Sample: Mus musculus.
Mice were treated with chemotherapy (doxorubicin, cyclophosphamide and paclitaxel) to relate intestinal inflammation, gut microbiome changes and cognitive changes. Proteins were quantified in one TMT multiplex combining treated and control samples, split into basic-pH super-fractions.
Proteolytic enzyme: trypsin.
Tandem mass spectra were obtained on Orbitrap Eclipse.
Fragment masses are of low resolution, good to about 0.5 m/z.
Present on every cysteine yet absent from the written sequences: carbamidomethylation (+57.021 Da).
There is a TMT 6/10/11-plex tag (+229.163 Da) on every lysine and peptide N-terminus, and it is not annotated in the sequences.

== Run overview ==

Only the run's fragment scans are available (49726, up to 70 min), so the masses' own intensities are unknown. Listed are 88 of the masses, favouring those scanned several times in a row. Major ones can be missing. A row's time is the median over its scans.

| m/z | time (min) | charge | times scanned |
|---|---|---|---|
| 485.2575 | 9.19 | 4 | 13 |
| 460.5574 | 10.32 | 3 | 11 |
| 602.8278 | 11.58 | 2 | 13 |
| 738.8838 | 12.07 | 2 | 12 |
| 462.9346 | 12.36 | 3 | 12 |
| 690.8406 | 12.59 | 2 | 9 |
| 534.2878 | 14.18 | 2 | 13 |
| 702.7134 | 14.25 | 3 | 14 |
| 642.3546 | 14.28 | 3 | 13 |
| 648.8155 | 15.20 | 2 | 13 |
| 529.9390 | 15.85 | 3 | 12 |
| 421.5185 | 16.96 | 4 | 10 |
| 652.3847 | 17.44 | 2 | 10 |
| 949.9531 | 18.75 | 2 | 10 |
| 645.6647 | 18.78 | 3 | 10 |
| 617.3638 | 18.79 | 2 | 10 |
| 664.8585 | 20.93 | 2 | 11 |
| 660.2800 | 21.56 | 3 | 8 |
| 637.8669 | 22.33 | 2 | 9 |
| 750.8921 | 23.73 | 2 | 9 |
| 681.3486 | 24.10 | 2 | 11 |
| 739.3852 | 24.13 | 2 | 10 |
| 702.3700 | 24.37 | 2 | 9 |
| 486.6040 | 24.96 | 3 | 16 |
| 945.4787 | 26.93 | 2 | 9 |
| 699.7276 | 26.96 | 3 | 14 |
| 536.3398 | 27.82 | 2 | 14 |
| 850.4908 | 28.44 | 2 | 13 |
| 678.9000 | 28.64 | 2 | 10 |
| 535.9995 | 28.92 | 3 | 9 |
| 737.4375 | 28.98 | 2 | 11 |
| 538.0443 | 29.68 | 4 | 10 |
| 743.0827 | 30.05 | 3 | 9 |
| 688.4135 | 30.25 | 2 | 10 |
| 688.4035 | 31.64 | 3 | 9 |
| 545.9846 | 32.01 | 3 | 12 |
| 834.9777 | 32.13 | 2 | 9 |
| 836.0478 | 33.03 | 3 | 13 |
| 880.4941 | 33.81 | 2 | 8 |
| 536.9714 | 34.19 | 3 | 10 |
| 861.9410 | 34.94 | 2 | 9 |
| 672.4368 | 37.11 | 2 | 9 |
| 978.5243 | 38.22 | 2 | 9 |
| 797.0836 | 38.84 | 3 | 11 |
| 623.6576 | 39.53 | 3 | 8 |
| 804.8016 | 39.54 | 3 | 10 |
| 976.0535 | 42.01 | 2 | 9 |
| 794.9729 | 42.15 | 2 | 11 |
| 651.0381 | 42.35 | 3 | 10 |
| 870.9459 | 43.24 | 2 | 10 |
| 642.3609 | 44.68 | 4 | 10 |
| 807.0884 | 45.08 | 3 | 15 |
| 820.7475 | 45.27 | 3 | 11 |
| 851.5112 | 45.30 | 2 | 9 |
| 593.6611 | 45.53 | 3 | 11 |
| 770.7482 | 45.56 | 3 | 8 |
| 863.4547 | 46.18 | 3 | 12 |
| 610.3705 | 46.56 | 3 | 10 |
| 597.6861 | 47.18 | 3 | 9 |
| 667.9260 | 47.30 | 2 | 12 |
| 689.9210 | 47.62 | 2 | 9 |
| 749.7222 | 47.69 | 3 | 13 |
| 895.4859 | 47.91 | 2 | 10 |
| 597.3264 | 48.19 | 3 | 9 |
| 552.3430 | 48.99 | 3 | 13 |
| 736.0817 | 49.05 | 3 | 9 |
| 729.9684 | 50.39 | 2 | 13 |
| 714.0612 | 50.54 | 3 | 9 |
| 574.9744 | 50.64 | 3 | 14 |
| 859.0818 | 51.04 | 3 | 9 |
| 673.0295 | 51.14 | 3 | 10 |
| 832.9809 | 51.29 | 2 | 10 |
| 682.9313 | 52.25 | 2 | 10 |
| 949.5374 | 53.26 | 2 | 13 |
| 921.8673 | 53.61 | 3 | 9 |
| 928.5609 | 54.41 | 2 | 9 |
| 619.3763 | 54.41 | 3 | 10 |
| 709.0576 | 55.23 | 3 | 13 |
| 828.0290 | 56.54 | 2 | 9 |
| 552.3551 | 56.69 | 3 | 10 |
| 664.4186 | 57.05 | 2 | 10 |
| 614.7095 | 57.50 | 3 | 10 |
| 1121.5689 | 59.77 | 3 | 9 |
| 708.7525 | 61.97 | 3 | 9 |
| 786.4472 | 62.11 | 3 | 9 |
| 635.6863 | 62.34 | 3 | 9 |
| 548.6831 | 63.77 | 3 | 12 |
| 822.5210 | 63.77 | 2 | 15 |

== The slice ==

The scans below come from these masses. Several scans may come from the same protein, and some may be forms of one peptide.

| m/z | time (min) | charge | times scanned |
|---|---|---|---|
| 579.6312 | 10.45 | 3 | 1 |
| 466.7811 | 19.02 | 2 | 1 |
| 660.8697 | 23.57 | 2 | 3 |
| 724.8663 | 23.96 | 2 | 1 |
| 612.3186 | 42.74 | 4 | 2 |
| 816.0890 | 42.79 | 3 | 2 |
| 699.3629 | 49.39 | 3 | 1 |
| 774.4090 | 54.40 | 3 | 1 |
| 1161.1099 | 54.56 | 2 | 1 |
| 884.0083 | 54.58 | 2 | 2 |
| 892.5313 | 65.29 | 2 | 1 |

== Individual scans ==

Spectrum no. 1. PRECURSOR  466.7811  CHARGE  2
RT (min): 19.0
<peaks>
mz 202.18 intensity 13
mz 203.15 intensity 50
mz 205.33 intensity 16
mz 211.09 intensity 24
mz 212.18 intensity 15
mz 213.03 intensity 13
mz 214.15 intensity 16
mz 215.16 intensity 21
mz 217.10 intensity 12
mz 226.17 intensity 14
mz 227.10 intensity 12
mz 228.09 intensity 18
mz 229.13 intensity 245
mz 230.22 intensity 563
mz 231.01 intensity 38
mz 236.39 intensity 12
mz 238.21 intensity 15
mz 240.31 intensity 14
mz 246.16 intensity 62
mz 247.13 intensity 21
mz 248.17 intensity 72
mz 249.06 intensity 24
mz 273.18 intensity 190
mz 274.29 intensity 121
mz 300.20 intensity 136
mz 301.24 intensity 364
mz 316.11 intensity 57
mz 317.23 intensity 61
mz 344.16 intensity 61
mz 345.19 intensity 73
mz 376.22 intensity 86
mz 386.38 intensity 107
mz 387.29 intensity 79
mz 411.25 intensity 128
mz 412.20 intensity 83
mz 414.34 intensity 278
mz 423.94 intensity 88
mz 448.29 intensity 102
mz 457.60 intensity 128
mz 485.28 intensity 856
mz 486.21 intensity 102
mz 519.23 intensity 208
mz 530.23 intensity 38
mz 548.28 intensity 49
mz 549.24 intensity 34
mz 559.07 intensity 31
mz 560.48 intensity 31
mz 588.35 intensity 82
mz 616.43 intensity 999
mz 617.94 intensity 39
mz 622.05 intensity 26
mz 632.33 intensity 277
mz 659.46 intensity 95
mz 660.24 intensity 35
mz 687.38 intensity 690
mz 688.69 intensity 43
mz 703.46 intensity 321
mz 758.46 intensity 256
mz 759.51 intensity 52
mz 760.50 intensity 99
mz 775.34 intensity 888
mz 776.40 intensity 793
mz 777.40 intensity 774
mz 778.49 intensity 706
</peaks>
Match: ALAMAAR
Certainty: confident, 99%
From: Myosin-14 (Myh14, Q6URW6)
Marked peaks: 229.13 is y2-NH3, 246.16 is y2, 273.18 is a1, 300.20 is y3-NH3, 301.24 is b1, 317.23 is y3, 386.38 is a2, 414.34 is b2, 448.29 is y4, 457.60 is precursor-H2O 2+, 485.28 is b3, 486.21 is b3 isotope, 519.23 is y5, 588.35 is a4, 616.43 is b4, 632.33 is y6, 659.46 is a5, 687.38 is b5, 758.46 is b6, 759.51 is b6 isotope

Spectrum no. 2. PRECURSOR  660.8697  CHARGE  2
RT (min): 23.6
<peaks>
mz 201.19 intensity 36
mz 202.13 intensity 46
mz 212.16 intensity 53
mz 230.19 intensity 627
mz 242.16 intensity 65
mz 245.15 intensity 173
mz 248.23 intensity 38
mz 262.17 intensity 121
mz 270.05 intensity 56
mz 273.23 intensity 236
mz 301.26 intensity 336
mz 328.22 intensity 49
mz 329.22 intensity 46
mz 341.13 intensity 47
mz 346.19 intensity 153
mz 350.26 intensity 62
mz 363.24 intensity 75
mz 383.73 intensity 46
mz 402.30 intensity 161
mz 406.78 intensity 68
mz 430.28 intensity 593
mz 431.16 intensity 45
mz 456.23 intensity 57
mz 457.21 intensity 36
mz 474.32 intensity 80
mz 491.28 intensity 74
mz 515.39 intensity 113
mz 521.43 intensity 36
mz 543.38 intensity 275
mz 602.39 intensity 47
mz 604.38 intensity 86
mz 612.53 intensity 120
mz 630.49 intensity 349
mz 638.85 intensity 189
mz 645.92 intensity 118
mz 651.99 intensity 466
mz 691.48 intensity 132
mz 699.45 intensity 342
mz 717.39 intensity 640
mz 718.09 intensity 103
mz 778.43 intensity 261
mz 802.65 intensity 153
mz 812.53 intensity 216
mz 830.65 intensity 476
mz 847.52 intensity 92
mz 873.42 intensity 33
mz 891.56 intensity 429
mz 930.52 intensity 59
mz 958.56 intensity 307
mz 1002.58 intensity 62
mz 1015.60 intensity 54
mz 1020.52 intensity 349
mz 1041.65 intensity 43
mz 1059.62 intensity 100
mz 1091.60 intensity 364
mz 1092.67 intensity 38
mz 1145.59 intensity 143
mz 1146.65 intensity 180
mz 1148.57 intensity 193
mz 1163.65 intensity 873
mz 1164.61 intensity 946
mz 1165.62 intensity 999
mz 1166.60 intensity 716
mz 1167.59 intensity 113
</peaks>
Match: AELSSLQTSR
Certainty: confident, 99%
From: Myosin-14 (Myh14, Q6URW6)
Marked peaks: 245.15 is y2-NH3, 262.17 is y2, 273.23 is a1, 301.26 is b1, 346.19 is y3-NH3 or y6 2+, 363.24 is y3, 402.30 is a2, 430.28 is b2, 431.16 is b2 isotope, 474.32 is y4-NH3, 491.28 is y4, 515.39 is a3, 543.38 is b3, 602.39 is a4, 604.38 is y5, 612.53 is b4-H2O, 630.49 is b4, 651.99 is precursor-H2O 2+, 691.48 is y6, 699.45 is b5-H2O, 717.39 is b5, 778.43 is y7, 812.53 is b6-H2O, 830.65 is b6, 873.42 is y8-H2O, 891.56 is y8, 930.52 is a7, 958.56 is b7, 1002.58 is y9-H2O, 1020.52 is y9, 1041.65 is b8-H2O, 1059.62 is b8, 1146.65 is b9

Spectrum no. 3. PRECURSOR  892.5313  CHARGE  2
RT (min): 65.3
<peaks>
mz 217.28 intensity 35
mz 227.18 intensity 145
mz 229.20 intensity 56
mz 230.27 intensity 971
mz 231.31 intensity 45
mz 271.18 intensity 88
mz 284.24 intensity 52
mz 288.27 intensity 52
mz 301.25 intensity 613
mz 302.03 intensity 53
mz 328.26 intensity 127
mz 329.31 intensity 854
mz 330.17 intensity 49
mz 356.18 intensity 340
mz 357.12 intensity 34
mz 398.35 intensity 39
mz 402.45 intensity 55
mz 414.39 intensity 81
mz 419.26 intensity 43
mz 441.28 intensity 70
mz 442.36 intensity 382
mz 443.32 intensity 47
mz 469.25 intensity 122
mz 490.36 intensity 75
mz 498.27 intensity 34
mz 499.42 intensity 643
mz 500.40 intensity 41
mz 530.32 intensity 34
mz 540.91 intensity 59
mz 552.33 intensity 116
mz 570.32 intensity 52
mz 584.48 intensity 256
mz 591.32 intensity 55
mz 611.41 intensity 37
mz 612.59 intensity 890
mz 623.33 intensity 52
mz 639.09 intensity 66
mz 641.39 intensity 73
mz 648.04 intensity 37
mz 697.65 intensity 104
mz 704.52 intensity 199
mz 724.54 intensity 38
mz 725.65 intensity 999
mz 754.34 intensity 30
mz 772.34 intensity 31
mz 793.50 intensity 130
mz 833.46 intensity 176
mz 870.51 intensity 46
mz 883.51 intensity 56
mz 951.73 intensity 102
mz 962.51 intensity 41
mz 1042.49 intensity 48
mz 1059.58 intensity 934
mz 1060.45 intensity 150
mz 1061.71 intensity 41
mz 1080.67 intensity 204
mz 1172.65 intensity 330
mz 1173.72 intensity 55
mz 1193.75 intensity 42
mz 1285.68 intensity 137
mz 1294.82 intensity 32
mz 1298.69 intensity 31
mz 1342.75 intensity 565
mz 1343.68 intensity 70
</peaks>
Match: VLGLLPEEITAMLR
Certainty: confident, 99%
From: Myosin-14 (Myh14, Q6URW6)
Marked peaks: 271.18 is y2-NH3, 288.27 is y2, 301.25 is a1, 329.31 is b1, 414.39 is a2, 419.26 is y3, 442.36 is b2, 443.32 is b2 isotope, 490.36 is y4, 499.42 is b3, 500.40 is b3 isotope, 530.32 is y9 2+, 584.48 is a4, 591.32 is y5, 612.59 is b4, 697.65 is a5, 704.52 is y6, 725.65 is b5, 833.46 is y7, 883.51 is precursor-H2O 2+, 951.73 is b7, 962.51 is y8, 1042.49 is y9-NH3, 1059.58 is y9, 1060.45 is y9 isotope, 1080.67 is b8, 1172.65 is y10, 1173.72 is y10 isotope, 1193.75 is b9, 1285.68 is y11, 1294.82 is b10, 1342.75 is y12, 1343.68 is y12 isotope

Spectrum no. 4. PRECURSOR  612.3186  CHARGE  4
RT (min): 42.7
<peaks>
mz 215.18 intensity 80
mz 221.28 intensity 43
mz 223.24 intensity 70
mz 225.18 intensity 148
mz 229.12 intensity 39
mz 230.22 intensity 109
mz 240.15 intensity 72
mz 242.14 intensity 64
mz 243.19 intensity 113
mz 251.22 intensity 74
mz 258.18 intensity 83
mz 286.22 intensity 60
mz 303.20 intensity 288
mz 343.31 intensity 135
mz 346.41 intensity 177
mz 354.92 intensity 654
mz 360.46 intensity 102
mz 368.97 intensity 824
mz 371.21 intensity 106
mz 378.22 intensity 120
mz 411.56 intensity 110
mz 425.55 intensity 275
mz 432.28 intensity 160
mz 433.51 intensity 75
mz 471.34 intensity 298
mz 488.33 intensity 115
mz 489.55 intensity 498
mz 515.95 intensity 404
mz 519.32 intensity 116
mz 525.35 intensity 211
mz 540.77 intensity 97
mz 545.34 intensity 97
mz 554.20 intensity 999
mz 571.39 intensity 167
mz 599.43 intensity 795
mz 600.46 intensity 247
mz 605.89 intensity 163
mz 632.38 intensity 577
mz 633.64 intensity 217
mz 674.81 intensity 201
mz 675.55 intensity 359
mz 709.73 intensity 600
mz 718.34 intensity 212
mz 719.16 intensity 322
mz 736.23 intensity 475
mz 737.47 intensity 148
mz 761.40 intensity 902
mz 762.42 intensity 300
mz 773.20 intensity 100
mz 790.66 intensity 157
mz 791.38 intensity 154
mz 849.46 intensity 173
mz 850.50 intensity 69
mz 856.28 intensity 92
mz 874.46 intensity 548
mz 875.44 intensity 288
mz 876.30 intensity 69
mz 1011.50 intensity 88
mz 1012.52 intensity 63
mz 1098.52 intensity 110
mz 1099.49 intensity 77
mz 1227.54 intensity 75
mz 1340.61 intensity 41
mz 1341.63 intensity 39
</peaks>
Match: LQQHIQELESHLEAEEGAR
Certainty: confident, 99%
From: Myosin-14 (Myh14, Q6URW6)
Marked peaks: 229.12 is y2-NH3, 286.22 is y3-NH3, 303.20 is y3, 343.31 is b1, 368.97 is b4 2+, 425.55 is b5 2+, 432.28 is y4, 471.34 is b2, 489.55 is b6 2+, 525.35 is b11 3+, 540.77 is y10-H2O 2+, 554.20 is b7 2+, 571.39 is a3, 599.43 is b3, 600.46 is b3 isotope, 632.38 is y6, 674.81 is b9 2+, 718.34 is b10 2+, 761.40 is y7, 762.42 is y7 isotope, 849.46 is b5, 850.50 is b5 isotope, 856.28 is y15 2+, 874.46 is y8, 875.44 is y8 isotope, 1011.50 is y9, 1012.52 is y9 isotope, 1098.52 is y10, 1099.49 is y10 isotope, 1227.54 is y11, 1340.61 is y12, 1341.63 is y12 isotope

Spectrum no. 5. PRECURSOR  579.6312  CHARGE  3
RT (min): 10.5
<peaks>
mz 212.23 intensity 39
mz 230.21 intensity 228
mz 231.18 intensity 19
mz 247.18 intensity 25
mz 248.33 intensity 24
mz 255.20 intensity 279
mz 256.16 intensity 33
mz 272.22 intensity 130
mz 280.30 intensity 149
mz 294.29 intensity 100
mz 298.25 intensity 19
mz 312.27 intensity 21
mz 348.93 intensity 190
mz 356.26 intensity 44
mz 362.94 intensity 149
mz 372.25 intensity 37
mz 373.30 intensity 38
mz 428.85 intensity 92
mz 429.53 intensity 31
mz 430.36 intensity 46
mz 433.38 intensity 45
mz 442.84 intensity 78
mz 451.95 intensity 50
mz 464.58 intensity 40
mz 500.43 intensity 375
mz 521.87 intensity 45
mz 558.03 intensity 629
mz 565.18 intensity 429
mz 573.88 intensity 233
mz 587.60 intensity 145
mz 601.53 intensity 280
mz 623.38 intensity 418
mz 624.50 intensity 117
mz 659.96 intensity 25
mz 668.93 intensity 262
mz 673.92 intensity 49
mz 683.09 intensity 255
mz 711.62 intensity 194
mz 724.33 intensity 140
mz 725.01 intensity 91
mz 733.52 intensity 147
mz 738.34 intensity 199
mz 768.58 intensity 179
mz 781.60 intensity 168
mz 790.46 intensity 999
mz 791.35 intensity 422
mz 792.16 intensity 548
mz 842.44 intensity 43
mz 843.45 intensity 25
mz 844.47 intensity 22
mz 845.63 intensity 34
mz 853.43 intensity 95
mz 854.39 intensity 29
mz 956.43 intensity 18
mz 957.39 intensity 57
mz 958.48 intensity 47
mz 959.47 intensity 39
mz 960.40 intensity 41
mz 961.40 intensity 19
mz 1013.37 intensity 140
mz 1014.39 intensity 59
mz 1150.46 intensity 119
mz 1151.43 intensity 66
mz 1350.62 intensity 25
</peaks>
Match: KHCDDSYTPR
Certainty: confident, 99%
From: Oxygen-dependent coproporphyrinogen-III oxidase, mitochondrial (Cpox, P36552)
Marked peaks: 255.20 is y2-NH3, 272.22 is y2, 294.29 is b1 2+, 312.27 is y5 2+, 356.26 is y3-NH3, 362.94 is b2 2+, 373.30 is y3, 442.84 is b3 2+, 500.43 is b4 2+, 558.03 is b5 2+, 573.88 is precursor-H2O 3+, 587.60 is b1, 601.53 is b6 2+, 623.38 is y5, 624.50 is y5 isotope, 673.92 is b7-H2O 2+, 683.09 is b7 2+, 733.52 is b8 2+, 738.34 is y6, 853.43 is y7, 854.39 is y7 isotope, 1013.37 is y8, 1014.39 is y8 isotope, 1150.46 is y9, 1151.43 is y9 isotope

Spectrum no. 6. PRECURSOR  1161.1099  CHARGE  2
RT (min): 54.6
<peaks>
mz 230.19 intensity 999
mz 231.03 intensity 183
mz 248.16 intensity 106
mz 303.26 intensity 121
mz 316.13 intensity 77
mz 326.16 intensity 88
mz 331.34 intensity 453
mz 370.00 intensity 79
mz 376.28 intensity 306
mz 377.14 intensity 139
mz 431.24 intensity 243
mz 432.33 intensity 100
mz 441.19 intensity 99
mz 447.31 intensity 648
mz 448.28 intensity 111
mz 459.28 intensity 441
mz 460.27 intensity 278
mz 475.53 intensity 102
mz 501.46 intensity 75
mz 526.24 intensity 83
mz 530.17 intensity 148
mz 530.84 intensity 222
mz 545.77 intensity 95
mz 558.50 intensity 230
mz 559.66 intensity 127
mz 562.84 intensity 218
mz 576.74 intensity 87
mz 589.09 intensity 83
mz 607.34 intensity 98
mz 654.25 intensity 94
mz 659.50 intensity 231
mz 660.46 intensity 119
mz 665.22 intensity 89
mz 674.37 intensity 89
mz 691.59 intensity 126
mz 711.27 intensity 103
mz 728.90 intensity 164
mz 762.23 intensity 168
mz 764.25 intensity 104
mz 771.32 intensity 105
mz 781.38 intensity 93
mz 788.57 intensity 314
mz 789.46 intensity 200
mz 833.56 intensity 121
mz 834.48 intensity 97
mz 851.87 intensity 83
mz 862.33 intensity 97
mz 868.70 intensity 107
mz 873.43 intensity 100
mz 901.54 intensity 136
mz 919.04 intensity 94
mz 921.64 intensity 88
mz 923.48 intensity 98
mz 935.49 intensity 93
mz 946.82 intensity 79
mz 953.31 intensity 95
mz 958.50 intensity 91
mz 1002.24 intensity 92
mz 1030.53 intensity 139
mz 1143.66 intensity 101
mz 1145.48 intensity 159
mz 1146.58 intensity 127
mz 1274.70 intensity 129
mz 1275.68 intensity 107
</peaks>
Match: TQVTELEDELTAAEDAK
Certainty: confident, 99%
From: Myosin-14 (Myh14, Q6URW6)
Marked peaks: 303.26 is a1, 331.34 is b1, 376.28 is y1, 431.24 is a2, 441.19 is b2-H2O, 447.31 is y2, 448.28 is y2 isotope, 459.28 is b2, 558.50 is b3, 589.09 is y9 2+, 659.50 is b4, 660.46 is b4 isotope, 674.37 is y4-NH3, 691.59 is y4, 762.23 is y5, 771.32 is b5-NH3, 788.57 is b5, 789.46 is b5 isotope, 833.56 is y6, 873.43 is a6 or y14-H2O 2+, 901.54 is b6, 1030.53 is b7, 1145.48 is b8, 1146.58 is b8 isotope, 1274.70 is b9, 1275.68 is b9 isotope

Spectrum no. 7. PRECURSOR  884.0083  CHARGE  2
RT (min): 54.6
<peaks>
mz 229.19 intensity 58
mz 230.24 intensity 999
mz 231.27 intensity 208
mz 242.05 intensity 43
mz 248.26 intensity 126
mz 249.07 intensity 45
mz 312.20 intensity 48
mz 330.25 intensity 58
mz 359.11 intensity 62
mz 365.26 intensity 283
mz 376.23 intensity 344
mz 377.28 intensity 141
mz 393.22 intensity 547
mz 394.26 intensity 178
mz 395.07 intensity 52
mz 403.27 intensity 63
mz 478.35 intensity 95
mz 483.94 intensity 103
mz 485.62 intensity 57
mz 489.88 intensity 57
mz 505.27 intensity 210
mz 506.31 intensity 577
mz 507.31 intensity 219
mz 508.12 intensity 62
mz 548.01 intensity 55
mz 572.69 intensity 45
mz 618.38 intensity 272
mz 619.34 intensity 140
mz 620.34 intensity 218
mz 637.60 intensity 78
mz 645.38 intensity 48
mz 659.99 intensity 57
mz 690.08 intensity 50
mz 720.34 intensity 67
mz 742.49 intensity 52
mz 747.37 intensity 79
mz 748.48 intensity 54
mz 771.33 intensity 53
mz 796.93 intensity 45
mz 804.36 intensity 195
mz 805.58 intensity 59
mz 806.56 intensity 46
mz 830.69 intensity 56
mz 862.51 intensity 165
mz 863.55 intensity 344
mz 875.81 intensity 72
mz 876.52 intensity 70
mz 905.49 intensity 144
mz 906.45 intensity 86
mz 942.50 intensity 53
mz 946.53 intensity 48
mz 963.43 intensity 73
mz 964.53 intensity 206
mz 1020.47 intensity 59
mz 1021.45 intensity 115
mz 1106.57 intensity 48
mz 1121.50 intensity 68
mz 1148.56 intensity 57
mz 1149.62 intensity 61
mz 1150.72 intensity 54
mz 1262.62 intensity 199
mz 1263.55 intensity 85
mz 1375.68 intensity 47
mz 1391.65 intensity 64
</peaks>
Match: YLLQDTWLEK
Certainty: confident, 99%
From: ERO1-like protein alpha (Ero1a, Q8R180)
Marked peaks: 359.11 is y1-NH3, 365.26 is a1, 376.23 is y1, 393.22 is b1, 394.26 is b1 isotope, 478.35 is a2, 505.27 is y2, 506.31 is b2, 507.31 is b2 isotope, 618.38 is y3, 619.34 is b3, 747.37 is b4, 804.36 is y4, 862.51 is b5, 905.49 is y5, 906.45 is y5 isotope, 946.53 is b6-NH3, 963.43 is b6, 1020.47 is y6, 1148.56 is y7, 1149.62 is b7, 1150.72 is b7 isotope, 1262.62 is b8, 1263.55 is b8 isotope, 1391.65 is b9

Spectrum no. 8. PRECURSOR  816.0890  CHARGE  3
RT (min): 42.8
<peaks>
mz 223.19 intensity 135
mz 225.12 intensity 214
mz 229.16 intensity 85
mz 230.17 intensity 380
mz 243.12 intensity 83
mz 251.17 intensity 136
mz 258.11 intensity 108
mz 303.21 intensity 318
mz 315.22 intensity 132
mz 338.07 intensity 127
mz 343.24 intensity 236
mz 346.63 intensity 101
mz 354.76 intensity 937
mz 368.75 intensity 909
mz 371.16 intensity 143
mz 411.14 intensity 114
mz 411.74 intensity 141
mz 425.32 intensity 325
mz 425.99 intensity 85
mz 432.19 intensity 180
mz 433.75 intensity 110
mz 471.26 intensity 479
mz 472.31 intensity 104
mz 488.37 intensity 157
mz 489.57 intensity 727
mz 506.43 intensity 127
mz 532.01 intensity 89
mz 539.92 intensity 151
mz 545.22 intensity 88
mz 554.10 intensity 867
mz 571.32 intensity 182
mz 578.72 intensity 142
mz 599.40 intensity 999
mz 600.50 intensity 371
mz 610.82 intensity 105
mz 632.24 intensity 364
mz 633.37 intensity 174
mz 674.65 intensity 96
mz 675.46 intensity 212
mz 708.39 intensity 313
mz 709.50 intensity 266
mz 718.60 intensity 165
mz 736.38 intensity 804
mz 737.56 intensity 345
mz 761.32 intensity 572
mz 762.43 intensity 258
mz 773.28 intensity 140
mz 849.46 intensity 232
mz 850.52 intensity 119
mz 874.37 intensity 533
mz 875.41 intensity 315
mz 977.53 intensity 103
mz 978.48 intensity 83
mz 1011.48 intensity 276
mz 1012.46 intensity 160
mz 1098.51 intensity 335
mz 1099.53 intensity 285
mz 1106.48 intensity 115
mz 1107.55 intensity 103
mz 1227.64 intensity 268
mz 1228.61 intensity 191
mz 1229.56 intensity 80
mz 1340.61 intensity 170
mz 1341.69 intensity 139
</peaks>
Same neutral mass as scan 4, at another charge and at about the same time. The peaks in common include that scan's y4, y6, y7, y8, y9, y10, y11 and y12.
Match: LQQHIQELESHLEAEEGAR
Certainty: confident, 99%
From: Myosin-14 (Myh14, Q6URW6)
Marked peaks: 229.16 is y2-NH3, 303.21 is y3, 315.22 is a1, 338.07 is y9 3+, 343.24 is b1, 368.75 is b4 2+, 425.32 is b5 2+, 432.19 is y4, 471.26 is b2, 472.31 is b2 isotope, 489.57 is b6 2+, 506.43 is y9 2+, 554.10 is b7 2+, 571.32 is a3, 599.40 is b3, 600.50 is b3 isotope, 632.24 is y6, 633.37 is y6 isotope, 708.39 is a4, 718.60 is b10 2+, 736.38 is b4, 737.56 is b4 isotope, 761.32 is y7, 762.43 is y7 isotope, 849.46 is b5, 850.52 is b5 isotope, 874.37 is y8, 875.41 is y8 isotope, 977.53 is b6, 1011.48 is y9, 1012.46 is y9 isotope, 1098.51 is y10, 1099.53 is y10 isotope, 1106.48 is b7, 1227.64 is y11, 1228.61 is y11 isotope, 1340.61 is y12, 1341.69 is y12 isotope

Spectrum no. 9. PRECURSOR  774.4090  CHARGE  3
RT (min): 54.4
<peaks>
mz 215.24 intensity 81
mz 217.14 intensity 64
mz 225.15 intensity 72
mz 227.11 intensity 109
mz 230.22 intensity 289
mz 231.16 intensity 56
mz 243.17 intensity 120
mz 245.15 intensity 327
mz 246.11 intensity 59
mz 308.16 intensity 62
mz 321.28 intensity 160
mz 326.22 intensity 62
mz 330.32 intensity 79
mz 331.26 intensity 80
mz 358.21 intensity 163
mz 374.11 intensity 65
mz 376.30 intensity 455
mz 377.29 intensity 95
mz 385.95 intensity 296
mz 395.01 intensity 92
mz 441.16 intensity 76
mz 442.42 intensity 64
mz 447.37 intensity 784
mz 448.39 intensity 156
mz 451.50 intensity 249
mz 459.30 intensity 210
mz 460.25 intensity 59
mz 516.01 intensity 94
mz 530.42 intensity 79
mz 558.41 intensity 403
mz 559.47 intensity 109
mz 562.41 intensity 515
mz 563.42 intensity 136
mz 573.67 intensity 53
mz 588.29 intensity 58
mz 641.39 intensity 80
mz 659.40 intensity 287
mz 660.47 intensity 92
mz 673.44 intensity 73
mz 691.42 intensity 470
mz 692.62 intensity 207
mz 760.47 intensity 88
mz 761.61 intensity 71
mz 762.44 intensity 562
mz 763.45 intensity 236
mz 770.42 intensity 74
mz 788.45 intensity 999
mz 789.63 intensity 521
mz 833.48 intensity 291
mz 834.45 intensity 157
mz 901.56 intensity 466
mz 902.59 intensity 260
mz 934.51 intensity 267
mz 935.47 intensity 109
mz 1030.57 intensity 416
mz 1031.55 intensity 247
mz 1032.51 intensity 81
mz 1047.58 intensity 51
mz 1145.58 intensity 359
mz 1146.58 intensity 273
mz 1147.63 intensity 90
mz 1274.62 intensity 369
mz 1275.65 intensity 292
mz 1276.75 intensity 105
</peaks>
The same neutral mass as scan 6, at another charge and at about the same time. Recurring here: that scan's b7, b8, b9, y1, y2, y4, y5 and y6.
Match: TQVTELEDELTAAEDAK
Certainty: confident, 99%
From: Myosin-14 (Myh14, Q6URW6)
Marked peaks: 230.22 is b2 2+, 330.32 is b4 2+, 331.26 is b1, 358.21 is y1-H2O, 376.30 is y1, 377.29 is y1 isotope, 447.37 is y2, 448.39 is y2 isotope, 451.50 is b6 2+, 459.30 is b2, 460.25 is b2 isotope, 530.42 is a3, 558.41 is b3, 559.47 is b3 isotope, 562.41 is y3, 563.42 is y3 isotope, 641.39 is b4-H2O, 659.40 is b4, 660.47 is b4 isotope, 673.44 is y4-H2O, 691.42 is y4, 692.62 is y4 isotope, 760.47 is a5, 762.44 is y5, 763.45 is y5 isotope, 770.42 is b5-H2O, 788.45 is b5, 789.63 is b5 isotope, 833.48 is y6, 834.45 is y6 isotope, 901.56 is b6, 902.59 is b6 isotope, 934.51 is y7, 935.47 is y7 isotope, 1030.57 is b7, 1031.55 is b7 isotope, 1047.58 is y8, 1145.58 is b8, 1146.58 is b8 isotope, 1274.62 is b9, 1275.65 is b9 isotope

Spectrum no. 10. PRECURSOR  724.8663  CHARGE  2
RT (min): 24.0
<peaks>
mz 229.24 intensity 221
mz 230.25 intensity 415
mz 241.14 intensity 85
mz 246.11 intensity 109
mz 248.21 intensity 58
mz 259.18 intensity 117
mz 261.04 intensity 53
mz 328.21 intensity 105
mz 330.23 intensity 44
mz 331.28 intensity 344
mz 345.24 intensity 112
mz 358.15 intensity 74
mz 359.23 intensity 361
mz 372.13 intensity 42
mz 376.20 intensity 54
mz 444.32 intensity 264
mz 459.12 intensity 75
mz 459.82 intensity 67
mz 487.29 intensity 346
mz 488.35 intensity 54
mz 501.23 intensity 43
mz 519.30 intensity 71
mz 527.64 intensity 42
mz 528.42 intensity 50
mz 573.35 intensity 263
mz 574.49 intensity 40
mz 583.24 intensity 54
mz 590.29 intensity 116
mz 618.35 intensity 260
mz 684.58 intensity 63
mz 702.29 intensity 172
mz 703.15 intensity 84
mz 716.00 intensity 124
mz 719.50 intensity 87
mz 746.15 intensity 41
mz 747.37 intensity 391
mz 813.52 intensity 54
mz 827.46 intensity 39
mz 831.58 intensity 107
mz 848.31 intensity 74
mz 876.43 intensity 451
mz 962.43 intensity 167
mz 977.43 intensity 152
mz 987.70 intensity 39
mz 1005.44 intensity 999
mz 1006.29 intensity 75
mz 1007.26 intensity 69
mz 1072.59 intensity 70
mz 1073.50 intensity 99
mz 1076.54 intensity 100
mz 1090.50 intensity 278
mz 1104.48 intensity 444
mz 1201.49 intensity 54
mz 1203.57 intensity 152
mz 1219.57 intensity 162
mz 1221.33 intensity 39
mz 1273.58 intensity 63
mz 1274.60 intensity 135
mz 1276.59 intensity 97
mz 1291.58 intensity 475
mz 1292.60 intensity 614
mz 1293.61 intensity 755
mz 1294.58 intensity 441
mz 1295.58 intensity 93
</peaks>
Match: EQMEEEVVAR
Certainty: confident, 99%
From: Myosin-14 (Myh14, Q6URW6)
Marked peaks: 246.11 is y2, 328.21 is y3-NH3, 331.28 is a1, 345.24 is y3, 359.23 is b1, 444.32 is y4, 487.29 is b2, 488.35 is b2 isotope, 573.35 is y5, 574.49 is y5 isotope, 590.29 is a3, 618.35 is b3, 702.29 is y6, 703.15 is y6 isotope, 716.00 is precursor-H2O 2+, 719.50 is a4, 747.37 is b4, 813.52 is y7-H2O, 831.58 is y7, 848.31 is a5, 876.43 is b5, 962.43 is y8, 977.43 is a6, 1005.44 is b6, 1006.29 is b6 isotope, 1072.59 is y9-H2O, 1073.50 is y9-NH3, 1076.54 is a7, 1090.50 is y9, 1104.48 is b7, 1203.57 is b8, 1274.60 is b9

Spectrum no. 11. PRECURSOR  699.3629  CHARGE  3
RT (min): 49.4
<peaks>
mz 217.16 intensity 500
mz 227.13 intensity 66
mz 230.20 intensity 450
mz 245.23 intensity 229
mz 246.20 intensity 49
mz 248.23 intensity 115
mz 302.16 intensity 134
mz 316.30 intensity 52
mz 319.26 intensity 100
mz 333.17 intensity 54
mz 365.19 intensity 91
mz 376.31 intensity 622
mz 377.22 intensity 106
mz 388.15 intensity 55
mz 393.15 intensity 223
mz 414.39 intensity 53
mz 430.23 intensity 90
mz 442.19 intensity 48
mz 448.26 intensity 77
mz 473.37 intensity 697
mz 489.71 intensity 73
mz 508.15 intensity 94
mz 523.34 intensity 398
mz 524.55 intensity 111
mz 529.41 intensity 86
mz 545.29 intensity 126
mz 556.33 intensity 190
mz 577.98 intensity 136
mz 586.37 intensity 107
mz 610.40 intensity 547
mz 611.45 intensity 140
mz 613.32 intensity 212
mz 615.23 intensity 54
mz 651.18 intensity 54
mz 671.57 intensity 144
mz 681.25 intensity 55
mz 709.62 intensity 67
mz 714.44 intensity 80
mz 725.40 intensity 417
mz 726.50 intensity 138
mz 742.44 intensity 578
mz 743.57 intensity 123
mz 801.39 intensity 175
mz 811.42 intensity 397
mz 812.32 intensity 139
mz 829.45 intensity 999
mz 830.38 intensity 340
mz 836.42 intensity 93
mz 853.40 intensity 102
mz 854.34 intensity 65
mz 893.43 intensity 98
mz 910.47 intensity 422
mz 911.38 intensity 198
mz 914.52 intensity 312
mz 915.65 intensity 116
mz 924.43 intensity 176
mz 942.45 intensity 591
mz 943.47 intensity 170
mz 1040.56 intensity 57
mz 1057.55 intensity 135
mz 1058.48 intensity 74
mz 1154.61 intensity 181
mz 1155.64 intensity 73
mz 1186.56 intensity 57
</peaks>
Match: YYGESLPFGQDSFK
Certainty: confident, 99%
From: Lysosomal Pro-X carboxypeptidase (Prcp, Q7TMR0)
Marked peaks: 365.19 is a1, 376.31 is y1, 377.22 is y1 isotope, 393.15 is b1, 523.34 is y2, 529.41 is y7 2+, 556.33 is b2, 577.98 is y8 2+, 610.40 is y3, 611.45 is y3 isotope, 613.32 is b3, 714.44 is a4, 725.40 is y4, 726.50 is y4 isotope, 742.44 is y11 2+ or b4, 801.39 is a5, 811.42 is b5-H2O, 812.32 is b5-H2O isotope, 829.45 is b5, 830.38 is b5 isotope, 836.42 is y5-NH3, 853.40 is y5, 854.34 is y5 isotope, 893.43 is y6-NH3, 910.47 is y6, 911.38 is y6 isotope, 914.52 is a6, 924.43 is b6-H2O, 942.45 is b6, 943.47 is b6 isotope, 1040.56 is y7-NH3, 1057.55 is y7, 1058.48 is y7 isotope, 1154.61 is y8, 1155.64 is y8 isotope, 1186.56 is b8

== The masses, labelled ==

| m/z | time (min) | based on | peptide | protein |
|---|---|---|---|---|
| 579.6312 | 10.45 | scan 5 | KHCDDSYTPR | Cpox |
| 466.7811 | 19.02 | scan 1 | ALAMAAR | Myh14 |
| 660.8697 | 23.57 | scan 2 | AELSSLQTSR | Myh14 |
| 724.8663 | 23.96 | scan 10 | EQMEEEVVAR | Myh14 |
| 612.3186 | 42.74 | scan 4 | LQQHIQELESHLEAEEGAR | Myh14 |
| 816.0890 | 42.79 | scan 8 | LQQHIQELESHLEAEEGAR | Myh14 |
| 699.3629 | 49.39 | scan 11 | YYGESLPFGQDSFK | Prcp |
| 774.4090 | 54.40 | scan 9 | TQVTELEDELTAAEDAK | Myh14 |
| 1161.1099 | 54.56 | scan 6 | TQVTELEDELTAAEDAK | Myh14 |
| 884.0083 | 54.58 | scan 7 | YLLQDTWLEK | Ero1a |
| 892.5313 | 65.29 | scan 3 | VLGLLPEEITAMLR | Myh14 |

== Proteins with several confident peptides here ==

- Scans 1, 2, 3, 4, 6, 8, 9 and 10: 6 peptides of Myosin-14 (Myh14, Q6URW6). These scans cover residues 358-371, 969-987, 1259-1268, 1371-1380, 1567-1583 and 1634-1640 of its 2000 residues.